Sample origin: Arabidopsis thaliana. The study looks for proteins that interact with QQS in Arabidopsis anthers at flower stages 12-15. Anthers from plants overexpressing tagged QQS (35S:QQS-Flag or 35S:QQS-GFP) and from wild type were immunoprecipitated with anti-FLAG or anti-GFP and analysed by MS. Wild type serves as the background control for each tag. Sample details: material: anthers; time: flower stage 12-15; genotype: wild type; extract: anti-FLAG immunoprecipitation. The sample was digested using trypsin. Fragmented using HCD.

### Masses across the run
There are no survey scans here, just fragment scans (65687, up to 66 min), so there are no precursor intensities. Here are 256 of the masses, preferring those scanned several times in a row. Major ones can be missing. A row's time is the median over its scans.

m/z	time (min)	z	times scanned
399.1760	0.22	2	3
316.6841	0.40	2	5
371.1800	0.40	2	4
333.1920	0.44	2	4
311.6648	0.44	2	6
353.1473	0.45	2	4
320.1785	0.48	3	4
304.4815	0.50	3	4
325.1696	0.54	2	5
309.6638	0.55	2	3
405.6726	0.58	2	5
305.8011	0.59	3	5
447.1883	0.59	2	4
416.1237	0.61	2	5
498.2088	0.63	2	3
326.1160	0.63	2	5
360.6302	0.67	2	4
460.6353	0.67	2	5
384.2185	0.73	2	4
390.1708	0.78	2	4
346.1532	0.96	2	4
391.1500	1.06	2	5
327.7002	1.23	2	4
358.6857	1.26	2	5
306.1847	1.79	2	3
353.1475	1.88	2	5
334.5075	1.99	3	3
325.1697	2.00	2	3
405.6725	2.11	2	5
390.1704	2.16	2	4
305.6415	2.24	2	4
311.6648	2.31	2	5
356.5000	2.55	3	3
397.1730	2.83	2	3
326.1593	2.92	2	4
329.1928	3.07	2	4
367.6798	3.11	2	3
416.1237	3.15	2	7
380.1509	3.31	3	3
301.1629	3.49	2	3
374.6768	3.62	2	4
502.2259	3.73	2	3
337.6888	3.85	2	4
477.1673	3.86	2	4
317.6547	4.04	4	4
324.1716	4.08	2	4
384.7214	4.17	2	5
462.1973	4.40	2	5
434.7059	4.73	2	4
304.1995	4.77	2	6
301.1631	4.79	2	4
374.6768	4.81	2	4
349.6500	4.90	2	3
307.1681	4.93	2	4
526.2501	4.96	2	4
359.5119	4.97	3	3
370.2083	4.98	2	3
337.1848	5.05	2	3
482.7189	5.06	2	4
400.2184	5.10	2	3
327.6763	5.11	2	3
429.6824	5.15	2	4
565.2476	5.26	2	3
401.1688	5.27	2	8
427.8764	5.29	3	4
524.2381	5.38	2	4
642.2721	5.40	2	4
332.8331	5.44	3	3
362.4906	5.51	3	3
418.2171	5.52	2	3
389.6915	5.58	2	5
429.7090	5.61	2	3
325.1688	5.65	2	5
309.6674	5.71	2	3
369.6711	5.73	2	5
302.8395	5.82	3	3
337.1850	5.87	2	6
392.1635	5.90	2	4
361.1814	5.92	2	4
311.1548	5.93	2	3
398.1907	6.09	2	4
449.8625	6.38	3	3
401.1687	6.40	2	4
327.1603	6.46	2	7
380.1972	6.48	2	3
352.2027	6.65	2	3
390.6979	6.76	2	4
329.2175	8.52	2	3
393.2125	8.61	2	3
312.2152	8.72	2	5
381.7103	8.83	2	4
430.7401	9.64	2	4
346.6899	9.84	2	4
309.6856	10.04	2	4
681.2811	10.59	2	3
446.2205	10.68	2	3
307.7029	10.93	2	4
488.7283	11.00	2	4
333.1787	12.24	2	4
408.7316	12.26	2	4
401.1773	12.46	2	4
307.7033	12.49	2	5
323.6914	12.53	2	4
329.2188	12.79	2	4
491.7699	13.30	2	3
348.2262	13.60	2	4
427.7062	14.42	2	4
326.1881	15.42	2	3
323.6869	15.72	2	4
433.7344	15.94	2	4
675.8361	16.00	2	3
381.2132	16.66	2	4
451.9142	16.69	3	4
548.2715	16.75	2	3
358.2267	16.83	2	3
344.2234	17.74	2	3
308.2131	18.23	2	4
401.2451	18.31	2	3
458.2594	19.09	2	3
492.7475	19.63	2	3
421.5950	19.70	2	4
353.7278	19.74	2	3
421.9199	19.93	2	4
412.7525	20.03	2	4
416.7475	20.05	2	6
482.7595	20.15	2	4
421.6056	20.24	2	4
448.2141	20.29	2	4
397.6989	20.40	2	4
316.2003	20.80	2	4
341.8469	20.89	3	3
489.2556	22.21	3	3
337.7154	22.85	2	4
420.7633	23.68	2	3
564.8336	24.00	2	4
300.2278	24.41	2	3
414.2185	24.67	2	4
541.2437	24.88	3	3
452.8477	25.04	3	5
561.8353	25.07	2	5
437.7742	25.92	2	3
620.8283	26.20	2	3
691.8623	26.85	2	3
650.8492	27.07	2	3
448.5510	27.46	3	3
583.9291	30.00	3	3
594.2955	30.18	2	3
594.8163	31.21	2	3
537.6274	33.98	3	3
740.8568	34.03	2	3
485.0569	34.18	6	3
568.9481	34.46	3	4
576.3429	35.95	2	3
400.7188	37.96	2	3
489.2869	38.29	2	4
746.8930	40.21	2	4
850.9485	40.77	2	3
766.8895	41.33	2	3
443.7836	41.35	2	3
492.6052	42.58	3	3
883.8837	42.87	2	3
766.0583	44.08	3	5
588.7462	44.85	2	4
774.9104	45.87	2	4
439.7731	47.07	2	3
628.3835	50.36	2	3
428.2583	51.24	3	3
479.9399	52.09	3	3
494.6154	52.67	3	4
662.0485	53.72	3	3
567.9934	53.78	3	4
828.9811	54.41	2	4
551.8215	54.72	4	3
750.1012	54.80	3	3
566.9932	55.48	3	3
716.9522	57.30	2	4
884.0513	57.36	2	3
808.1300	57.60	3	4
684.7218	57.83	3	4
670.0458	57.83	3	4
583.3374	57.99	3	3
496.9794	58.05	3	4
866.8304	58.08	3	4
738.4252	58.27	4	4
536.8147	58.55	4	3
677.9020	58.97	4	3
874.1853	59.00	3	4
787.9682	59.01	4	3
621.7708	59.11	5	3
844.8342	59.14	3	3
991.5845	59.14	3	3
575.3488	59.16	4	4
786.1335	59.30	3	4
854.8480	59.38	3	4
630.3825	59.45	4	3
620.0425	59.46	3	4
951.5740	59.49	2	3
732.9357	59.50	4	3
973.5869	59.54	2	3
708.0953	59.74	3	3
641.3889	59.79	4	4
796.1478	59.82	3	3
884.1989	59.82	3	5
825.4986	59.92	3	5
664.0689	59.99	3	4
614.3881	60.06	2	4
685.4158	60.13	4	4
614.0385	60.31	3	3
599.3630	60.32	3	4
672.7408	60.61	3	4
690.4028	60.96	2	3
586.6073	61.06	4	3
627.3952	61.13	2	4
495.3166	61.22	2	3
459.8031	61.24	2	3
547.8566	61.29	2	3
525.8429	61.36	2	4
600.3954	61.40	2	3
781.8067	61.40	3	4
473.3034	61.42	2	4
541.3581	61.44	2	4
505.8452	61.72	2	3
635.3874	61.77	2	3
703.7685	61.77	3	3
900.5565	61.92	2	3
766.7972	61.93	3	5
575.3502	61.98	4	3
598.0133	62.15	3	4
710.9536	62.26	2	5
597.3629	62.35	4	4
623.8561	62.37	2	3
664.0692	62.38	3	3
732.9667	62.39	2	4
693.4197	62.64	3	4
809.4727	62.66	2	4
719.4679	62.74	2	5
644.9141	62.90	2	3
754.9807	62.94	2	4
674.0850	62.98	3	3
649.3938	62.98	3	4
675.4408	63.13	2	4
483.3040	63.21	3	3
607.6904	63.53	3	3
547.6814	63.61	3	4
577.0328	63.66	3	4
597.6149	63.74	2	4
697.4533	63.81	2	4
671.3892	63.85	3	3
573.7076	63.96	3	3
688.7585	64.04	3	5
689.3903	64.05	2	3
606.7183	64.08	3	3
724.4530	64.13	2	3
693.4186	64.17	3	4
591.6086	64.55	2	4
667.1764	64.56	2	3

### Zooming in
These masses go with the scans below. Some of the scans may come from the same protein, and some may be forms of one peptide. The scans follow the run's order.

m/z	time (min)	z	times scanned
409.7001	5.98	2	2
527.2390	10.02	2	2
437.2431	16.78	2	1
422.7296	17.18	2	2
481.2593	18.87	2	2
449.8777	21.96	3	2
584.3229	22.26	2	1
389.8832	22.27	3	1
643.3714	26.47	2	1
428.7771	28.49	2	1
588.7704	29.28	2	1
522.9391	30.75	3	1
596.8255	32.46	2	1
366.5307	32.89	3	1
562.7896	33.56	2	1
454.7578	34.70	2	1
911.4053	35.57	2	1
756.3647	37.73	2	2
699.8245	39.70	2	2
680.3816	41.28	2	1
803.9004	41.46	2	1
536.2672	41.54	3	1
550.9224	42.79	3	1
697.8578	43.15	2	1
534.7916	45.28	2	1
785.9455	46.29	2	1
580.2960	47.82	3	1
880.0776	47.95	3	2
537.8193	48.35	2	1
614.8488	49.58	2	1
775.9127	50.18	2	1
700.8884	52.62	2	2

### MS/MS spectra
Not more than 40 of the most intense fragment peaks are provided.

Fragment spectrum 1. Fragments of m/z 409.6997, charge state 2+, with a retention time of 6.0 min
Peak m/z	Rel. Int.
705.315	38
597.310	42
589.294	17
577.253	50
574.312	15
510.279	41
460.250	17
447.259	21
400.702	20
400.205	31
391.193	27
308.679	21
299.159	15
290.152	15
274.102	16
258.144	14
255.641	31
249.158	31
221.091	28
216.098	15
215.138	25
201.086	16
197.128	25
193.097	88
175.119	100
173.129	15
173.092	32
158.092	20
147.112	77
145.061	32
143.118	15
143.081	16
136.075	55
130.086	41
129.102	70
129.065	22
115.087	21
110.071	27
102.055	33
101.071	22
Top hit: no reliable match

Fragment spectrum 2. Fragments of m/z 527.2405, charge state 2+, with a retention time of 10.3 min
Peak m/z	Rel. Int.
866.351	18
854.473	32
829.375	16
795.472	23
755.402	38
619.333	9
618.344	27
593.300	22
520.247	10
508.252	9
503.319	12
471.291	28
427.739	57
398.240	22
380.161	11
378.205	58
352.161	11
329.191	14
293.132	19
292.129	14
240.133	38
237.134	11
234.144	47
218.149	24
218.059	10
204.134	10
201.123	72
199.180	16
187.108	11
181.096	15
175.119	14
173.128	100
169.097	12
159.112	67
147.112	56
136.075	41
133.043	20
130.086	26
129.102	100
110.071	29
Top hit: C(cam)GGSVYTPGR
How sure: 45%
Alternative assignments: none close
Ion assignments: 136.075 imm(Y), 593.300 y5, 133.043 a1, 175.119 y1, 329.191 y3, 218.059 b2

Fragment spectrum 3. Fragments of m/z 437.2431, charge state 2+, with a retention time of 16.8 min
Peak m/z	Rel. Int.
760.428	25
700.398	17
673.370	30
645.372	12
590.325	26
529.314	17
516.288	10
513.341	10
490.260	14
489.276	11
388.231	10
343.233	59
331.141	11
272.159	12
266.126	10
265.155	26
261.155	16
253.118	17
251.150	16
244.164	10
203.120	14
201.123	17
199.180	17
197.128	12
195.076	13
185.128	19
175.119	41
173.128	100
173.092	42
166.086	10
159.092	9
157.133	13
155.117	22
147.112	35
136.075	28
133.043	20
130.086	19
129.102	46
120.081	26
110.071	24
Top hit: SLC(cam)AVPVK
How sure: 65%
Alternative assignments: none close
Ion assignments: 173.128 a2, 343.233 y3, 129.102 y1-H2O, 147.112 y1, 673.370 y6, 133.043 imm(C(cam)), 130.086 y1-NH3, 201.123 b2, 331.141 int(C(cam)AV), 513.341 y5

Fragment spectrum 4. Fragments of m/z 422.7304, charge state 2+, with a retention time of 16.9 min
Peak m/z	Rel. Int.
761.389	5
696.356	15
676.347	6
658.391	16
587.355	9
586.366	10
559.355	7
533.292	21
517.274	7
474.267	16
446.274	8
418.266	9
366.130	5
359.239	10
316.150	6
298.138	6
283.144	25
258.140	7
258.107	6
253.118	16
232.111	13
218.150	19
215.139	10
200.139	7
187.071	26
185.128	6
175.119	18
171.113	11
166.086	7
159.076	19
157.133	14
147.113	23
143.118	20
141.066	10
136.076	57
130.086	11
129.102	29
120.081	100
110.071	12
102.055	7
Top hit: GEAIDLAR
How sure: 99%
Alternative assignments: none close
Ion assignments: 187.071 b2, 159.076 a2, 175.119 y1, 474.267 y4, 658.391 y6, 359.239 y3, 587.355 y5, 102.055 imm(E), 258.107 b3

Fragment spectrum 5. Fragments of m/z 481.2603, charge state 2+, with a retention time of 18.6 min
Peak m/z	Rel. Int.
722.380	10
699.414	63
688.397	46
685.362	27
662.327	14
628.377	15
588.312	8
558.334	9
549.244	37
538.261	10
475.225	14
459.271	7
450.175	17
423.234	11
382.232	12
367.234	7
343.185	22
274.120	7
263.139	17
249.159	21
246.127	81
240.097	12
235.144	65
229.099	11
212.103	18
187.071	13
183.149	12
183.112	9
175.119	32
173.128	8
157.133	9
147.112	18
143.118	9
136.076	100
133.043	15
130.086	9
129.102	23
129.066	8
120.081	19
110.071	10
Top hit: LC(cam)SVQQVK
How sure: 35%
Alternative assignments: C(cam)LGGSLGAVK (confidence 5%)
More than one peptide fits the precursor and some of the fragments.
Ion assignments (best match): 246.127 a2, 688.397 y6, 129.102 y1-H2O, 147.112 y1, 133.043 imm(C(cam)), 130.086 y1-NH3, 274.120 b2

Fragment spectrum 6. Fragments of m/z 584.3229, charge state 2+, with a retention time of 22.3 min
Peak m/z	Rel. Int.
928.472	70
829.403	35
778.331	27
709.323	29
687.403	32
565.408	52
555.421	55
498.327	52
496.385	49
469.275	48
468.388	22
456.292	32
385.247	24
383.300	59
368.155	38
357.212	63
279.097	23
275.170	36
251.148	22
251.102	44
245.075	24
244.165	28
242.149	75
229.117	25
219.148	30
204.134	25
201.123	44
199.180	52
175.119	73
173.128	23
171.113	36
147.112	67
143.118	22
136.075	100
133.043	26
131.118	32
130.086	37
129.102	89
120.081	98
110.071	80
Top hit: TEHLLALDGAK
How sure: 99%
Alternative assignments: none close
Ion assignments: 129.102 y1-H2O, 110.071 imm(H), 147.112 y1, 469.275 y9 2+, 201.123 y2-NH3, 368.155 b3, 130.086 y1-NH3, 275.170 y3, 687.403 y7

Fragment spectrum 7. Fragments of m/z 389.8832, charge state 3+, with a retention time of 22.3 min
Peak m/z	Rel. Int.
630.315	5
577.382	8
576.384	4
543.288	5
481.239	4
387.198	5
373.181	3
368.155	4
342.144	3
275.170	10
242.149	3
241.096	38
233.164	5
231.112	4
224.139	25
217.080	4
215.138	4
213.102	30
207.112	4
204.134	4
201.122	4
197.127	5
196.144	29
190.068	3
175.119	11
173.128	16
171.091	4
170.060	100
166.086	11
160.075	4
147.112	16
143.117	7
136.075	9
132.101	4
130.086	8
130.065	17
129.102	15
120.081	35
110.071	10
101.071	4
The same neutral mass as scan 6, in a different charge state and at about the same time. The peaks in common include that scan's b3, y1 and y3.
Top hit: TEHLLALDGAK
How sure: 90%
Alternative assignments: none close
Ion assignments: 147.112 y1, 129.102 y1-H2O, 275.170 y3, 110.071 imm(H), 130.086 y1-NH3, 368.155 b3, 201.122 y2-NH3, 481.239 b4

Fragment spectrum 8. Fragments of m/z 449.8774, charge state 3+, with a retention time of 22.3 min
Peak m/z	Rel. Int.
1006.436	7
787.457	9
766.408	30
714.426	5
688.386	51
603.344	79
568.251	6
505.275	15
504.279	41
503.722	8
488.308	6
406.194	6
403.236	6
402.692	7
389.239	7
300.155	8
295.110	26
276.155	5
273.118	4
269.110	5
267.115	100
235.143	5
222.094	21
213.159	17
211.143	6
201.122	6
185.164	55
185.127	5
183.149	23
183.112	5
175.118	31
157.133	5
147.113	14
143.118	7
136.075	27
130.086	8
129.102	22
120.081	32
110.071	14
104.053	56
Top hit: MPISDVHNFC(cam)K
How sure: 80%
Alternative assignments: none close
Ion assignments: 104.053 imm(M), 120.081 imm(F), 129.102 y1-H2O, 110.071 imm(H), 147.113 y1, 503.722 y8 2+, 130.086 y1-NH3, 1006.436 y8, 402.692 y6 2+, 568.251 y4, 406.194 y10 3+

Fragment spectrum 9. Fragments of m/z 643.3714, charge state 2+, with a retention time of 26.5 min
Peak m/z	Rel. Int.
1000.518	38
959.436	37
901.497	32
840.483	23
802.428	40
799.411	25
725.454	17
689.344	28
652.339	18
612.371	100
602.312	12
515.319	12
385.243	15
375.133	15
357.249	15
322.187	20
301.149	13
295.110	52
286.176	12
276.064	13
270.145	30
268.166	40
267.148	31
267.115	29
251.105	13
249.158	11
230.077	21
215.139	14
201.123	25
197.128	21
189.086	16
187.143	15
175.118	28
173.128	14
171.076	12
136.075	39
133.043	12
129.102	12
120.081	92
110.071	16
Top hit: LTAVVISSPEAAK
How sure: 99%
Alternative assignments: none close
Ion assignments: 268.166 b3-H2O, 802.428 y8, 901.497 y9, 689.344 y7, 201.123 y2-NH3, 197.128 b2-H2O, 385.243 b4, 187.143 a2, 357.249 a4, 215.139 b2, 286.176 b3, 602.312 y6, 129.102 y1-H2O
Likely co-fragmented peptide: STVC(cam)DIPPTGLK [z=2] - 189.086 b2, 515.319 y5, 612.371 y6, 725.454 y7, 840.483 y8

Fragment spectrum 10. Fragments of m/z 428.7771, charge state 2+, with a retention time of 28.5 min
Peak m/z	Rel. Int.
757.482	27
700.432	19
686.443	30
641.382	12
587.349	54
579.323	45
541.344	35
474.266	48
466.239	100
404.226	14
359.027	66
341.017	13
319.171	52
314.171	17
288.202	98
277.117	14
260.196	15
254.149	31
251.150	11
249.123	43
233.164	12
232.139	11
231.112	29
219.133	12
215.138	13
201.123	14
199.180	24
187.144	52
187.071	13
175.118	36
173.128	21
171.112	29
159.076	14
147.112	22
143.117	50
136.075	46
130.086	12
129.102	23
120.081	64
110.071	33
Top hit: VAAELLIK
How sure: 90%
Alternative assignments: none close
Ion assignments: 143.117 a2, 686.443 y6, 171.112 b2, 757.482 y7, 129.102 y1-H2O, 147.112 y1, 260.196 y2, 130.086 y1-NH3

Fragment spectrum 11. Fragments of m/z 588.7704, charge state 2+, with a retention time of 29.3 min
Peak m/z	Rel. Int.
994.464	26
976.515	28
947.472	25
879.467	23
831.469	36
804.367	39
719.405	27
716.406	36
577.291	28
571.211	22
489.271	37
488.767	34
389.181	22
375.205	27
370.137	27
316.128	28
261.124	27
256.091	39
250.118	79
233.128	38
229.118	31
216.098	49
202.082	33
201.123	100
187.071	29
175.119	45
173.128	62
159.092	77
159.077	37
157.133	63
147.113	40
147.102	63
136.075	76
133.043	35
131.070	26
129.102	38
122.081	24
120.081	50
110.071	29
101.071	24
Top hit: DASVWENPMK
How sure: 90%
Alternative assignments: none close
Ion assignments: 159.092 imm(W), 147.113 y1, 804.367 y6, 256.091 b3-H2O, 129.102 y1-H2O, 159.077 a2, 187.071 b2, 375.205 y3, 261.124 y2-NH3

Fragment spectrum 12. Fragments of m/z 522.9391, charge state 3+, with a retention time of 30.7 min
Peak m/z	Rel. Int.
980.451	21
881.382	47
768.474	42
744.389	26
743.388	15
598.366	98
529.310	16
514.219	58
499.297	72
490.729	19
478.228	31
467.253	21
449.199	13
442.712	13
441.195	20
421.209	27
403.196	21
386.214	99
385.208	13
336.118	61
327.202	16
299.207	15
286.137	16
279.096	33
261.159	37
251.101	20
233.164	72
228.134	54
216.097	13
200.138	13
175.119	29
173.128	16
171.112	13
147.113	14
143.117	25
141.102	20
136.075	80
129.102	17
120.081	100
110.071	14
Top hit: FLVGAVVGGPDQHDR
How sure: 80%
Alternative assignments: none close
Ion assignments: 120.081 imm(F), 233.164 a2, 228.134 int(VGA), 881.382 y8, 261.159 b2, 175.119 y1, 403.196 y12 3+, 980.451 y9, 441.195 y8 2+, 490.729 y9 2+, 327.202 int(VGAV), 110.071 imm(H)

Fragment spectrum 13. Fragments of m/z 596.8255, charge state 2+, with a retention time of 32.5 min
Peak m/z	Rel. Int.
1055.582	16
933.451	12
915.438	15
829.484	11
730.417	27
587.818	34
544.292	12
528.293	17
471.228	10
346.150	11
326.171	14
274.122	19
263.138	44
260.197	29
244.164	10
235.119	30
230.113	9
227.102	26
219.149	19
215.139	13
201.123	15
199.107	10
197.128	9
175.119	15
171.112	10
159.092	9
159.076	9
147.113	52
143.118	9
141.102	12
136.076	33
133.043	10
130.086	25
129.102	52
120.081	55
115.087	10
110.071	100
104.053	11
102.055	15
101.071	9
Top hit: HPEVPLMEIK
How sure: 99%
Alternative assignments: none close
Ion assignments: 110.071 imm(H), 147.113 y1, 129.102 y1-H2O, 587.818 parent-H2O 2+, 235.119 b2, 260.197 y2, 730.417 y6, 227.102 int(PE), 130.086 y1-NH3, 528.293 y9 2+, 1055.582 y9, 102.055 imm(E), 915.438 b8-H2O, 326.171 int(PEV), 933.451 b8, 346.150 b3-H2O, 829.484 y7, 104.053 imm(M), 471.228 int(PLME), 199.107 int(PE-CO), 197.128 int(VP)

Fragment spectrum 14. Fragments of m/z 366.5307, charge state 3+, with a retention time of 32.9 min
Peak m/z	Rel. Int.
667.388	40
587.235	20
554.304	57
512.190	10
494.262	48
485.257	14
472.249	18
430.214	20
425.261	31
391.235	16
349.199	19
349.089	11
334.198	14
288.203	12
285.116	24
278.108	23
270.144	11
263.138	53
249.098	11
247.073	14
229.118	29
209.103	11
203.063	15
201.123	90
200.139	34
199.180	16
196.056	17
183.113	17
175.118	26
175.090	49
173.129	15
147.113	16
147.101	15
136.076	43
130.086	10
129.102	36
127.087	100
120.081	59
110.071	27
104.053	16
Top hit: AMDLIEHLR
How sure: 99%
Alternative assignments: none close
Ion assignments: 554.304 y4, 175.090 a2, 667.388 y5, 425.261 y3, 110.071 imm(H), 175.118 y1, 104.053 imm(M), 334.198 y5 2+, 288.203 y2

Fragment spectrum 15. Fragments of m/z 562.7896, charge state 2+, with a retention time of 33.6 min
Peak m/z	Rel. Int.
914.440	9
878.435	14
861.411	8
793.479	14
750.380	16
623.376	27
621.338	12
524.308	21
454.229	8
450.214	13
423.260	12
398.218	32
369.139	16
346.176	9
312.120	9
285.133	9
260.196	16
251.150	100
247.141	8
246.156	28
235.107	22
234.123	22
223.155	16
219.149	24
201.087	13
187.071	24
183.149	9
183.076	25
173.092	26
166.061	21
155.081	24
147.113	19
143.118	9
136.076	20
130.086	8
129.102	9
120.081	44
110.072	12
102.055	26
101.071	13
Top hit: VFQEFIDAR
How sure: 99%
Alternative assignments: none close
Ion assignments: 120.081 imm(F), 246.156 y2, 102.055 imm(E), 219.149 a2, 750.380 y6, 878.435 y7, 101.071 imm(Q), 621.338 y5, 861.411 b7-H2O, 247.141 b2
Likely co-fragmented peptide: EAEGIVTYLK [z=2] - 147.113 y1, 201.087 b2, 260.196 y2, 423.260 y3, 524.308 y4, 623.376 y5, 793.479 y7

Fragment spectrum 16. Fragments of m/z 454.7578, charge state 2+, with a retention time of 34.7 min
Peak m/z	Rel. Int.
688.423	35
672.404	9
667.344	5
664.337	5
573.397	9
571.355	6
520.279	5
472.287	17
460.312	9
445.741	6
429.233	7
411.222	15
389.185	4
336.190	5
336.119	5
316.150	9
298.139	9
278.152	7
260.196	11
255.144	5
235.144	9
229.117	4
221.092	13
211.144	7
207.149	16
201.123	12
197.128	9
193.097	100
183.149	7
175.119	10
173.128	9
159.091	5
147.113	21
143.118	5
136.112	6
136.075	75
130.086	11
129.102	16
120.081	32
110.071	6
Top hit: GYDLSLIK
How sure: 99%
Alternative assignments: none close
Ion assignments: 193.097 a2, 136.075 imm(Y), 688.423 y6, 147.113 y1, 129.102 y1-H2O, 221.092 b2, 201.123 int(LS), 260.196 y2, 130.086 y1-NH3, 173.128 int(LS-CO), 460.312 y4, 573.397 y5, 298.139 int(DLS-H2O), 316.150 int(DLS), 429.233 int(DLSL), 336.119 b3, 229.117 int(DL)

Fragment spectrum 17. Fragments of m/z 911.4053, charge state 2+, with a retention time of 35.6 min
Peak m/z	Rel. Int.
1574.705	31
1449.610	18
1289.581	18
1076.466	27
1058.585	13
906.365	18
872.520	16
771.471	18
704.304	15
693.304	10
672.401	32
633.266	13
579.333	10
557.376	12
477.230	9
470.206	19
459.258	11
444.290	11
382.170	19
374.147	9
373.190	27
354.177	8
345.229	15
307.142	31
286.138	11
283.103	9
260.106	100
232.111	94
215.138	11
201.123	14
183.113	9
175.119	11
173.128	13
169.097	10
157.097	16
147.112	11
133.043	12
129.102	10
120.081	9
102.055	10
Top hit: C(cam)VIC(cam)GGVGISDAYYC(cam)K
How sure: 99%
Alternative assignments: none close
Ion assignments: 260.106 b2, 232.111 a2, 307.142 y2, 373.190 b3, 1076.466 y9, 470.206 y3, 1449.610 y13, 1289.581 y12, 906.365 y7, 157.097 int(GV), 704.304 y5, 201.123 int(IS), 633.266 y4, 173.128 int(IS-CO), 133.043 a1, 147.112 y1, 129.102 y1-H2O, 183.113 int(IS-H2O), 374.147 int(C(cam)GGV)

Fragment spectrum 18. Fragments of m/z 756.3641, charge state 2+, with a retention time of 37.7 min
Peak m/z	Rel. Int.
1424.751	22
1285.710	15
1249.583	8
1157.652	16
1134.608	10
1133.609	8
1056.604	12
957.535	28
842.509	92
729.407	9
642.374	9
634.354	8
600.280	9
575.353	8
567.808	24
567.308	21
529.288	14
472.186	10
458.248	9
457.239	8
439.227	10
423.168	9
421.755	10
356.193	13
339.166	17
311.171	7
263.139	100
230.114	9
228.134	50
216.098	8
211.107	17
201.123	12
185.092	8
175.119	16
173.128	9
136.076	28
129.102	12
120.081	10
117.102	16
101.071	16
Top hit: GTYSAGLKPDVC(cam)PF
How sure: 30%
Alternative assignments: none close
Ion assignments: 263.139 y2, 136.076 imm(Y), 120.081 imm(F), 472.186 int(PDVC(cam)), 423.168 y3, 216.098 int(SAG), 1249.583 b12

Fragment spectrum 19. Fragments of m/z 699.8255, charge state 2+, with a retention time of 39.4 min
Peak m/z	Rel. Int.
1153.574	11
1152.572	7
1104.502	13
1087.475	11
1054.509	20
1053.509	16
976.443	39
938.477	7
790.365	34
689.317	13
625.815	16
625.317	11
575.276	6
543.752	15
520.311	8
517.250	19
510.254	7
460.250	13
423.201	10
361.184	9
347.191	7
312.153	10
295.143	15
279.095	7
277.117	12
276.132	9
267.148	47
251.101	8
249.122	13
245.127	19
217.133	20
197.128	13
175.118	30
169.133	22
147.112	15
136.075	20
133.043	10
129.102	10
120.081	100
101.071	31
Top hit: FFQWTNDVADR
How sure: 99%
Alternative assignments: none close
Ion assignments: 120.081 imm(F), 267.148 a2, 976.443 y8, 790.365 y7, 101.071 imm(Q), 175.118 y1, 295.143 b2, 543.752 y9-H2O 2+, 1104.502 y9, 460.250 y4, 689.317 y6, 1087.475 y9-NH3, 423.201 b3, 361.184 y3, 276.132 int(FQ), 575.276 y5

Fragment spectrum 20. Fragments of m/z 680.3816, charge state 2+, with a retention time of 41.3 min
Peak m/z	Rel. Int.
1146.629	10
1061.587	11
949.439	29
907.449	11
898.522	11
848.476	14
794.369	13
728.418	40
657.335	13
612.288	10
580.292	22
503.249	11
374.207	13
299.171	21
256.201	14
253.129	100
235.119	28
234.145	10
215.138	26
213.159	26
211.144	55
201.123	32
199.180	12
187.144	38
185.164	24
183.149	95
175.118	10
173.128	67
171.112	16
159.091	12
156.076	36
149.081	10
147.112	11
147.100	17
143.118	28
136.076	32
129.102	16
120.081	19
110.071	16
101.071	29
Top hit: IGQYAVPILEEK
How sure: 85%
Alternative assignments: none close
Ion assignments: 728.418 y6, 136.076 imm(Y), 101.071 imm(Q), 143.118 a2, 299.171 b3, 129.102 y1-H2O, 171.112 b2, 898.522 y8, 147.112 y1, 1061.587 y9

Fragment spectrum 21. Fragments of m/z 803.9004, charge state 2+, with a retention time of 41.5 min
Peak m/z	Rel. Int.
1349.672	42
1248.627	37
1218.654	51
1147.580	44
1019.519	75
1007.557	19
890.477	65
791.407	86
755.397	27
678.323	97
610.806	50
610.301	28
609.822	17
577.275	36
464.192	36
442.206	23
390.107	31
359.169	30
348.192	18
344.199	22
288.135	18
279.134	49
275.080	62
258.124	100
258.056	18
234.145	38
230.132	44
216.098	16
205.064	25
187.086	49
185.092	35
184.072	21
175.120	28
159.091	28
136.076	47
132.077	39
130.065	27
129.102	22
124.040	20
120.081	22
Top hit: AWTTQEVITLC(cam)ER
How sure: 99%
Alternative assignments: none close
Ion assignments: 258.124 b2, 678.323 y5, 791.407 y6, 1019.519 y8, 890.477 y7, 1147.580 y9, 230.132 a2, 1349.672 y11, 1248.627 y10, 464.192 y3, 577.275 y4, 359.169 b3, 175.120 y1, 159.091 imm(W), 442.206 b4-H2O, 288.135 int(WT)

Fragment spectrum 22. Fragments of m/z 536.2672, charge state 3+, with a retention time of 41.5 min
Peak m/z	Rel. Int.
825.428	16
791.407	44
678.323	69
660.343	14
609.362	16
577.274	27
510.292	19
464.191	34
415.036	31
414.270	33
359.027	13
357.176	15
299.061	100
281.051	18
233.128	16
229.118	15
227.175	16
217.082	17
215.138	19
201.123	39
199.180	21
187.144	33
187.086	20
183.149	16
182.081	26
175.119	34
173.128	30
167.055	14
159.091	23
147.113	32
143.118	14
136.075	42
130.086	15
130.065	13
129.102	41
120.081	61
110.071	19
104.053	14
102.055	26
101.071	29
Same neutral mass as scan 21, at another charge and at about the same time. Shared peaks include that scan's y1, y3, y4, y5 and y6.
Top hit: AWTTQEVITLC(cam)ER
How sure: 90%
Alternative assignments: none close
Ion assignments: 678.323 y5, 791.407 y6, 175.119 y1, 464.191 y3, 101.071 imm(Q), 577.274 y4, 102.055 imm(E), 159.091 imm(W), 357.176 int(QEV)

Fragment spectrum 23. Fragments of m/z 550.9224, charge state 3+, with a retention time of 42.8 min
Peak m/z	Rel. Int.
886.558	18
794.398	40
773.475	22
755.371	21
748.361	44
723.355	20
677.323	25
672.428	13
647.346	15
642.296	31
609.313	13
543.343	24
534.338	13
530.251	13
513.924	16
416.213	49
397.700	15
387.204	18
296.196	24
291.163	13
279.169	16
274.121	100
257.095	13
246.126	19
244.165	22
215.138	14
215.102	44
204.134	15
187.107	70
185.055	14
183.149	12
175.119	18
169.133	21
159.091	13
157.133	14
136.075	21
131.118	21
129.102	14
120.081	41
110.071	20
Top hit: DDNLFDHFSSVAQR
How sure: 60%
Alternative assignments: none close
Ion assignments: 120.081 imm(F), 110.071 imm(H), 175.119 y1, 647.346 y6

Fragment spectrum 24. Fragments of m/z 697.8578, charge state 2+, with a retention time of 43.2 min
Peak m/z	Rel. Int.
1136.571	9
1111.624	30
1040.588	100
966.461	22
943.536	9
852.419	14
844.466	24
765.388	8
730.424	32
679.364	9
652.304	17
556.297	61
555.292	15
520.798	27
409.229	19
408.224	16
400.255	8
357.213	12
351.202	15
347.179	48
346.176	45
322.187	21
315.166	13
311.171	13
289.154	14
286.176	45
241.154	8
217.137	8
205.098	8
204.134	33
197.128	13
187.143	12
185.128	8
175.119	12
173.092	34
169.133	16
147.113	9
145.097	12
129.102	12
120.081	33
Top hit: SGLGLNSISQDFR at M+1
How sure: 99%
Alternative assignments: none close
Ion assignments: 120.081 imm(F), 966.461 y8, 322.187 y2, 652.304 y5, 852.419 y7, 315.166 b4, 175.119 y1, 1136.571 y10, 765.388 y6

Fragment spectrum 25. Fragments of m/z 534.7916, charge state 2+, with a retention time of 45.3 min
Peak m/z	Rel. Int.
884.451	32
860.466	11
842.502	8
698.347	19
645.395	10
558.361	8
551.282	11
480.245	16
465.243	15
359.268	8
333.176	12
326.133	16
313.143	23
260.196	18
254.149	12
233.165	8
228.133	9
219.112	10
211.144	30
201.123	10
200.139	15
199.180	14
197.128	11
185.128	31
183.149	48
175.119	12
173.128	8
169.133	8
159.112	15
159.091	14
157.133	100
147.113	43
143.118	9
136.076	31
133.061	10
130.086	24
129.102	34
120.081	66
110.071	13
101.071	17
Top hit: AISVFAFADK
How sure: 99%
Alternative assignments: none close
Ion assignments: 157.133 a2, 120.081 imm(F), 147.113 y1, 129.102 y1-H2O, 884.451 y8, 185.128 b2, 130.086 y1-NH3, 698.347 y6, 480.245 y4, 333.176 y3, 254.149 b3-H2O, 551.282 y5, 201.123 int(IS), 219.112 int(FA), 173.128 int(IS-CO)

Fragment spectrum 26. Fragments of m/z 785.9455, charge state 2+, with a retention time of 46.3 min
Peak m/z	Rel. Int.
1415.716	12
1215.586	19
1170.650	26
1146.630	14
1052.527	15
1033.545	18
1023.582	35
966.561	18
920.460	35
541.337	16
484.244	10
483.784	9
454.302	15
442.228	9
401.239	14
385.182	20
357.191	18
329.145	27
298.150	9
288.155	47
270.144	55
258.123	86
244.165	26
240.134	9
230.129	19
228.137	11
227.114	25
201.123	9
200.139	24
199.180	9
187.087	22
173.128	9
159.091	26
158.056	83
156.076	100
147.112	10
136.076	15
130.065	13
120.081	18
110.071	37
Top hit: SSIIFGPQTVSPLPK
How sure: 99%
Alternative assignments: none close
Ion assignments: 270.144 b3-H2O, 288.155 b3, 1023.582 y10, 1170.650 y11, 244.165 y2, 966.561 y9, 120.081 imm(F), 541.337 y5, 454.302 y4, 401.239 b4, 147.112 y1, 483.784 y9 2+

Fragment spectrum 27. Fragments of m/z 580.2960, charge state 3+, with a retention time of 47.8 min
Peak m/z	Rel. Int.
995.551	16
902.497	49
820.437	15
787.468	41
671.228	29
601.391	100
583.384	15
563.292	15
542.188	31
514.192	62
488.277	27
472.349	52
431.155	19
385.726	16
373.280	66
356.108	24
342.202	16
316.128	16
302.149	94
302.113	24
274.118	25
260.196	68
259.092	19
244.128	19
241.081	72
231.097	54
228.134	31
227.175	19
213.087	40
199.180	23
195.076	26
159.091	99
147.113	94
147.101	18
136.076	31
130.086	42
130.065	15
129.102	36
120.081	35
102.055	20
Top hit: QESPLTFYYHNVLK
How sure: 60%
Alternative assignments: none close
Ion assignments: 147.113 y1, 241.081 b2-NH3, 260.196 y2, 130.086 y1-NH3, 129.102 y1-H2O, 120.081 imm(F), 136.076 imm(Y), 102.055 imm(E)

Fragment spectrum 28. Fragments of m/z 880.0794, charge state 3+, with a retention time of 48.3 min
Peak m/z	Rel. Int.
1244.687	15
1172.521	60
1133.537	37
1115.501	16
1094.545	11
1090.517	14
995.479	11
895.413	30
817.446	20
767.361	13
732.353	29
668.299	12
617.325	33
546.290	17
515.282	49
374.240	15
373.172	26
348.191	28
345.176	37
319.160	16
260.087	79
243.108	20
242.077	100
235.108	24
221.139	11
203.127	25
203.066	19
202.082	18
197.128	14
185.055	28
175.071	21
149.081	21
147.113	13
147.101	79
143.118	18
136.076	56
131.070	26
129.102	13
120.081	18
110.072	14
Top hit: DSGLSDGSALHVDLVGGYYDAGDNIK
How sure: 90%
Alternative assignments: none close
Ion assignments: 242.077 b3-H2O, 260.087 b3, 1172.521 y11, 136.076 imm(Y), 1133.537 y22 2+, 345.176 a4, 617.325 y6, 895.413 y8, 732.353 y7, 185.055 b2-H2O, 373.172 b4, 175.071 a2, 203.066 b2, 546.290 y5, 1115.501 y10, 374.240 y3, 110.072 imm(H), 129.102 y1-H2O, 147.113 y1, 995.479 y19-NH3 2+

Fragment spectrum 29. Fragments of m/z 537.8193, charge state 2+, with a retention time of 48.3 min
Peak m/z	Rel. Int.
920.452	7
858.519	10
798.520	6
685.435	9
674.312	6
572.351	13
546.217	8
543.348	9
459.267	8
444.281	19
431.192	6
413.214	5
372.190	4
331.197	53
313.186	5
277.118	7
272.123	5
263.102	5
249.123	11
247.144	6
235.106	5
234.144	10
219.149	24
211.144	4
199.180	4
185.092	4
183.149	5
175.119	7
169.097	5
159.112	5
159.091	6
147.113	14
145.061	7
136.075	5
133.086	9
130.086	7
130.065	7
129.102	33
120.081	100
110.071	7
Top hit: EFLLLQGVR
How sure: 90%
Alternative assignments: none close
Ion assignments: 120.081 imm(F), 572.351 y5, 249.123 a2, 685.435 y6, 459.267 y4, 175.119 y1, 277.118 b2, 798.520 y7, 372.190 b3-H2O
Likely co-fragmented peptide: FVKPAFDDFVLPSK [z=3] - 147.113 y1, 234.144 y2, 247.144 b2, 331.197 y3, 444.281 y4, 543.348 y5, 920.452 b8

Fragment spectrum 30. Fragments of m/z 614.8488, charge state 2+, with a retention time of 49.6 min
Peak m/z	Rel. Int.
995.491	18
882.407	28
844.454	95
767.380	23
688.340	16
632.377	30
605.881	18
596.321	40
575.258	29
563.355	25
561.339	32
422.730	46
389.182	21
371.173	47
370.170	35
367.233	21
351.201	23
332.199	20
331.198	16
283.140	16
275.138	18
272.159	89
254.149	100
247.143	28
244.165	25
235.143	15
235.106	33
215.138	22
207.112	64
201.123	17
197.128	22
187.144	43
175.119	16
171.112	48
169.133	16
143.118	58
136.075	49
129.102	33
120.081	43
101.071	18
Top hit: GITLPDAPIFGK
How sure: 99%
Alternative assignments: none close
Ion assignments: 254.149 b3-H2O, 844.454 y8, 272.159 b3, 143.118 a2, 171.112 b2, 422.730 y8 2+, 120.081 imm(F), 187.144 int(IT-CO), 129.102 y1-H2O, 561.339 y5, 632.377 y6, 244.165 a3, 351.201 y3, 215.138 int(IT), 197.128 int(IT-H2O), 367.233 b4-H2O

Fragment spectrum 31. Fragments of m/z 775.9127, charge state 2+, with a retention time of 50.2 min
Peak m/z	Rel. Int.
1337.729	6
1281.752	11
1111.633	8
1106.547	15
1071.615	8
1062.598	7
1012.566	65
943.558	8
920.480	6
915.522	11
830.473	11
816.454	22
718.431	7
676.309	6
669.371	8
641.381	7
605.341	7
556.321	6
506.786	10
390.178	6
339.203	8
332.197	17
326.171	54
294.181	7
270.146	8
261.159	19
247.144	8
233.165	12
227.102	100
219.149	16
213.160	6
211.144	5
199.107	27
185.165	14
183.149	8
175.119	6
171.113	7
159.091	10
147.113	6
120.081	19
Top hit: VFGGQFVGQALAAASK
How sure: 90%
Alternative assignments: none close
Ion assignments: 816.454 y9, 120.081 imm(F), 219.149 a2, 915.522 y10, 247.144 b2, 1062.598 y11, 147.113 y1
Likely co-fragmented peptide: LFALGESDLPYAVR [z=2] - 175.119 y1, 261.159 b2, 332.197 b3, 605.341 y5, 920.480 y8, 1106.547 y10

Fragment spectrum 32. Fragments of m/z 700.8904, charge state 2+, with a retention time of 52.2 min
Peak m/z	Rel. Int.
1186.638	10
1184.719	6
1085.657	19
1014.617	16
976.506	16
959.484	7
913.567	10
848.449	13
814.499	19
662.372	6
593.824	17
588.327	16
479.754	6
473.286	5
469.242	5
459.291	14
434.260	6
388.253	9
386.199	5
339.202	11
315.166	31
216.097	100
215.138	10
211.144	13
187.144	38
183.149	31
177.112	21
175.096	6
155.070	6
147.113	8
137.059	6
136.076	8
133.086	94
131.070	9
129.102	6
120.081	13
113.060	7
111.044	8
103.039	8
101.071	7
Top hit: TLPIQWIDSSLK
How sure: 99%
Alternative assignments: none close
Ion assignments: 187.144 a2, 593.824 y10 2+, 976.506 y8, 848.449 y7, 339.202 int(PIQ), 1186.638 y10, 215.138 b2, 147.113 y1, 101.071 imm(Q), 959.484 y8-NH3, 434.260 y4, 129.102 y1-H2O, 662.372 y6, 479.754 y8-H2O 2+

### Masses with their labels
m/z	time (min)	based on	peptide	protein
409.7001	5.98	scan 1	unassigned	-
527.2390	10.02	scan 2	C(cam)GGSVYTPGR (only a guess)	At4g02290, if the peptide is right
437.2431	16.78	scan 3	SLC(cam)AVPVK (uncertain)	CYP76C3, if the peptide is right
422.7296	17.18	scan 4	GEAIDLAR	CYP76C3
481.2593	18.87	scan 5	LC(cam)SVQQVK (only a guess)	-
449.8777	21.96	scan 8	MPISDVHNFC(cam)K (uncertain)	Plant invertase/pectin methylesterase inhibitor superfamily protein (Q2V441), if the peptide is right
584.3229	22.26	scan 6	TEHLLALDGAK	NAD-dependent epimerase/dehydratase domain-containing protein (A0A178WBP0)
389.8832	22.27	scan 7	TEHLLALDGAK	NAD-dependent epimerase/dehydratase domain-containing protein (A0A178WBP0)
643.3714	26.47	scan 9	LTAVVISSPEAAK	CYP76C3
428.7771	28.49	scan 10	VAAELLIK	RmlD-like substrate binding domain-containing protein (A0A5S9XNN3)
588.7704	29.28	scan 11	DASVWENPMK	CYP76C3
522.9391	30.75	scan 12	FLVGAVVGGPDQHDR (uncertain)	At4g02290, if the peptide is right
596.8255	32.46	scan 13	HPEVPLMEIK	hypothetical protein (A0A7G2F3G0)
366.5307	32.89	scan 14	AMDLIEHLR	At1g22800
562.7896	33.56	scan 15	VFQEFIDAR	CYP76C3
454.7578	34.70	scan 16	GYDLSLIK	RmlD-like substrate binding domain-containing protein (A0A5S9XNN3)
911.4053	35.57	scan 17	C(cam)VIC(cam)GGVGISDAYYC(cam)K	At1g07170
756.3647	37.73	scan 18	GTYSAGLKPDVC(cam)PF (only a guess)	At4g02290, if the peptide is right
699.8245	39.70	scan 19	FFQWTNDVADR	hypothetical protein (A0A7G2F3G0)
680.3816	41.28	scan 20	IGQYAVPILEEK	hypothetical protein (A0A7G2F3G0)
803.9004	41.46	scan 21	AWTTQEVITLC(cam)ER	hypothetical protein (A0A7G2F3G0)
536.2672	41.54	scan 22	AWTTQEVITLC(cam)ER	hypothetical protein (A0A7G2F3G0)
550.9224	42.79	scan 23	DDNLFDHFSSVAQR (uncertain)	S-ACP-DES1, if the peptide is right
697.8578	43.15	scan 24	SGLGLNSISQDFR at M+1	RmlD-like substrate binding domain-containing protein (A0A5S9XNN3)
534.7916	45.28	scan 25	AISVFAFADK	At4g02290
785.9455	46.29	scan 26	SSIIFGPQTVSPLPK	RmlD-like substrate binding domain-containing protein (A0A5S9XNN3)
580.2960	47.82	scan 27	QESPLTFYYHNVLK (uncertain)	Plant invertase/pectin methylesterase inhibitor superfamily protein (Q2V441), if the peptide is right
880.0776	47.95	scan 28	DSGLSDGSALHVDLVGGYYDAGDNIK	At4g02290
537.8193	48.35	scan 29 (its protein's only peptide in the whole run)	EFLLLQGVR	CHUP1 (rests on one peptide)
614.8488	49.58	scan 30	GITLPDAPIFGK	ACH2
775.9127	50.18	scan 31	VFGGQFVGQALAAASK	ACH2
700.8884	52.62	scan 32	TLPIQWIDSSLK	RmlD-like substrate binding domain-containing protein (A0A5S9XNN3)

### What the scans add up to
- Scans 4, 9, 11 and 15: 4 peptides of Cytochrome P450 76C3 (CYP76C3, O64638). These scans cover residues 80-92, 172-179, 255-263 and 412-421 of its 515 residues. Scan 3 may belong here too.
- Scans 10, 16, 24, 26 and 32: 5 peptides of RmlD-like substrate binding domain-containing protein (C24_LOCUS16697, A0A5S9XNN3). These scans cover residues 91-103, 183-190, 201-227 and 292-299 of its 352 residues.
- Scans 13, 19, 20, 21 and 22: 4 peptides of hypothetical protein (AT9943_LOCUS17567, A0A7G2F3G0). These scans cover residues 551-560, 587-598, 642-654 and 679-689 of its 752 residues.
- Scans 25 and 28: 2 peptides of Endoglucanase 17 (At4g02290, O81416). These scans cover residues 83-108 and 227-236 of its 516 residues. Scans 2, 12 and 18 may belong here too.
- Scans 30 and 31: 2 peptides of Acyl-CoA hydrolase 2 (ACH2, F4HU51). These scans cover residues 148-175 of its 427 residues.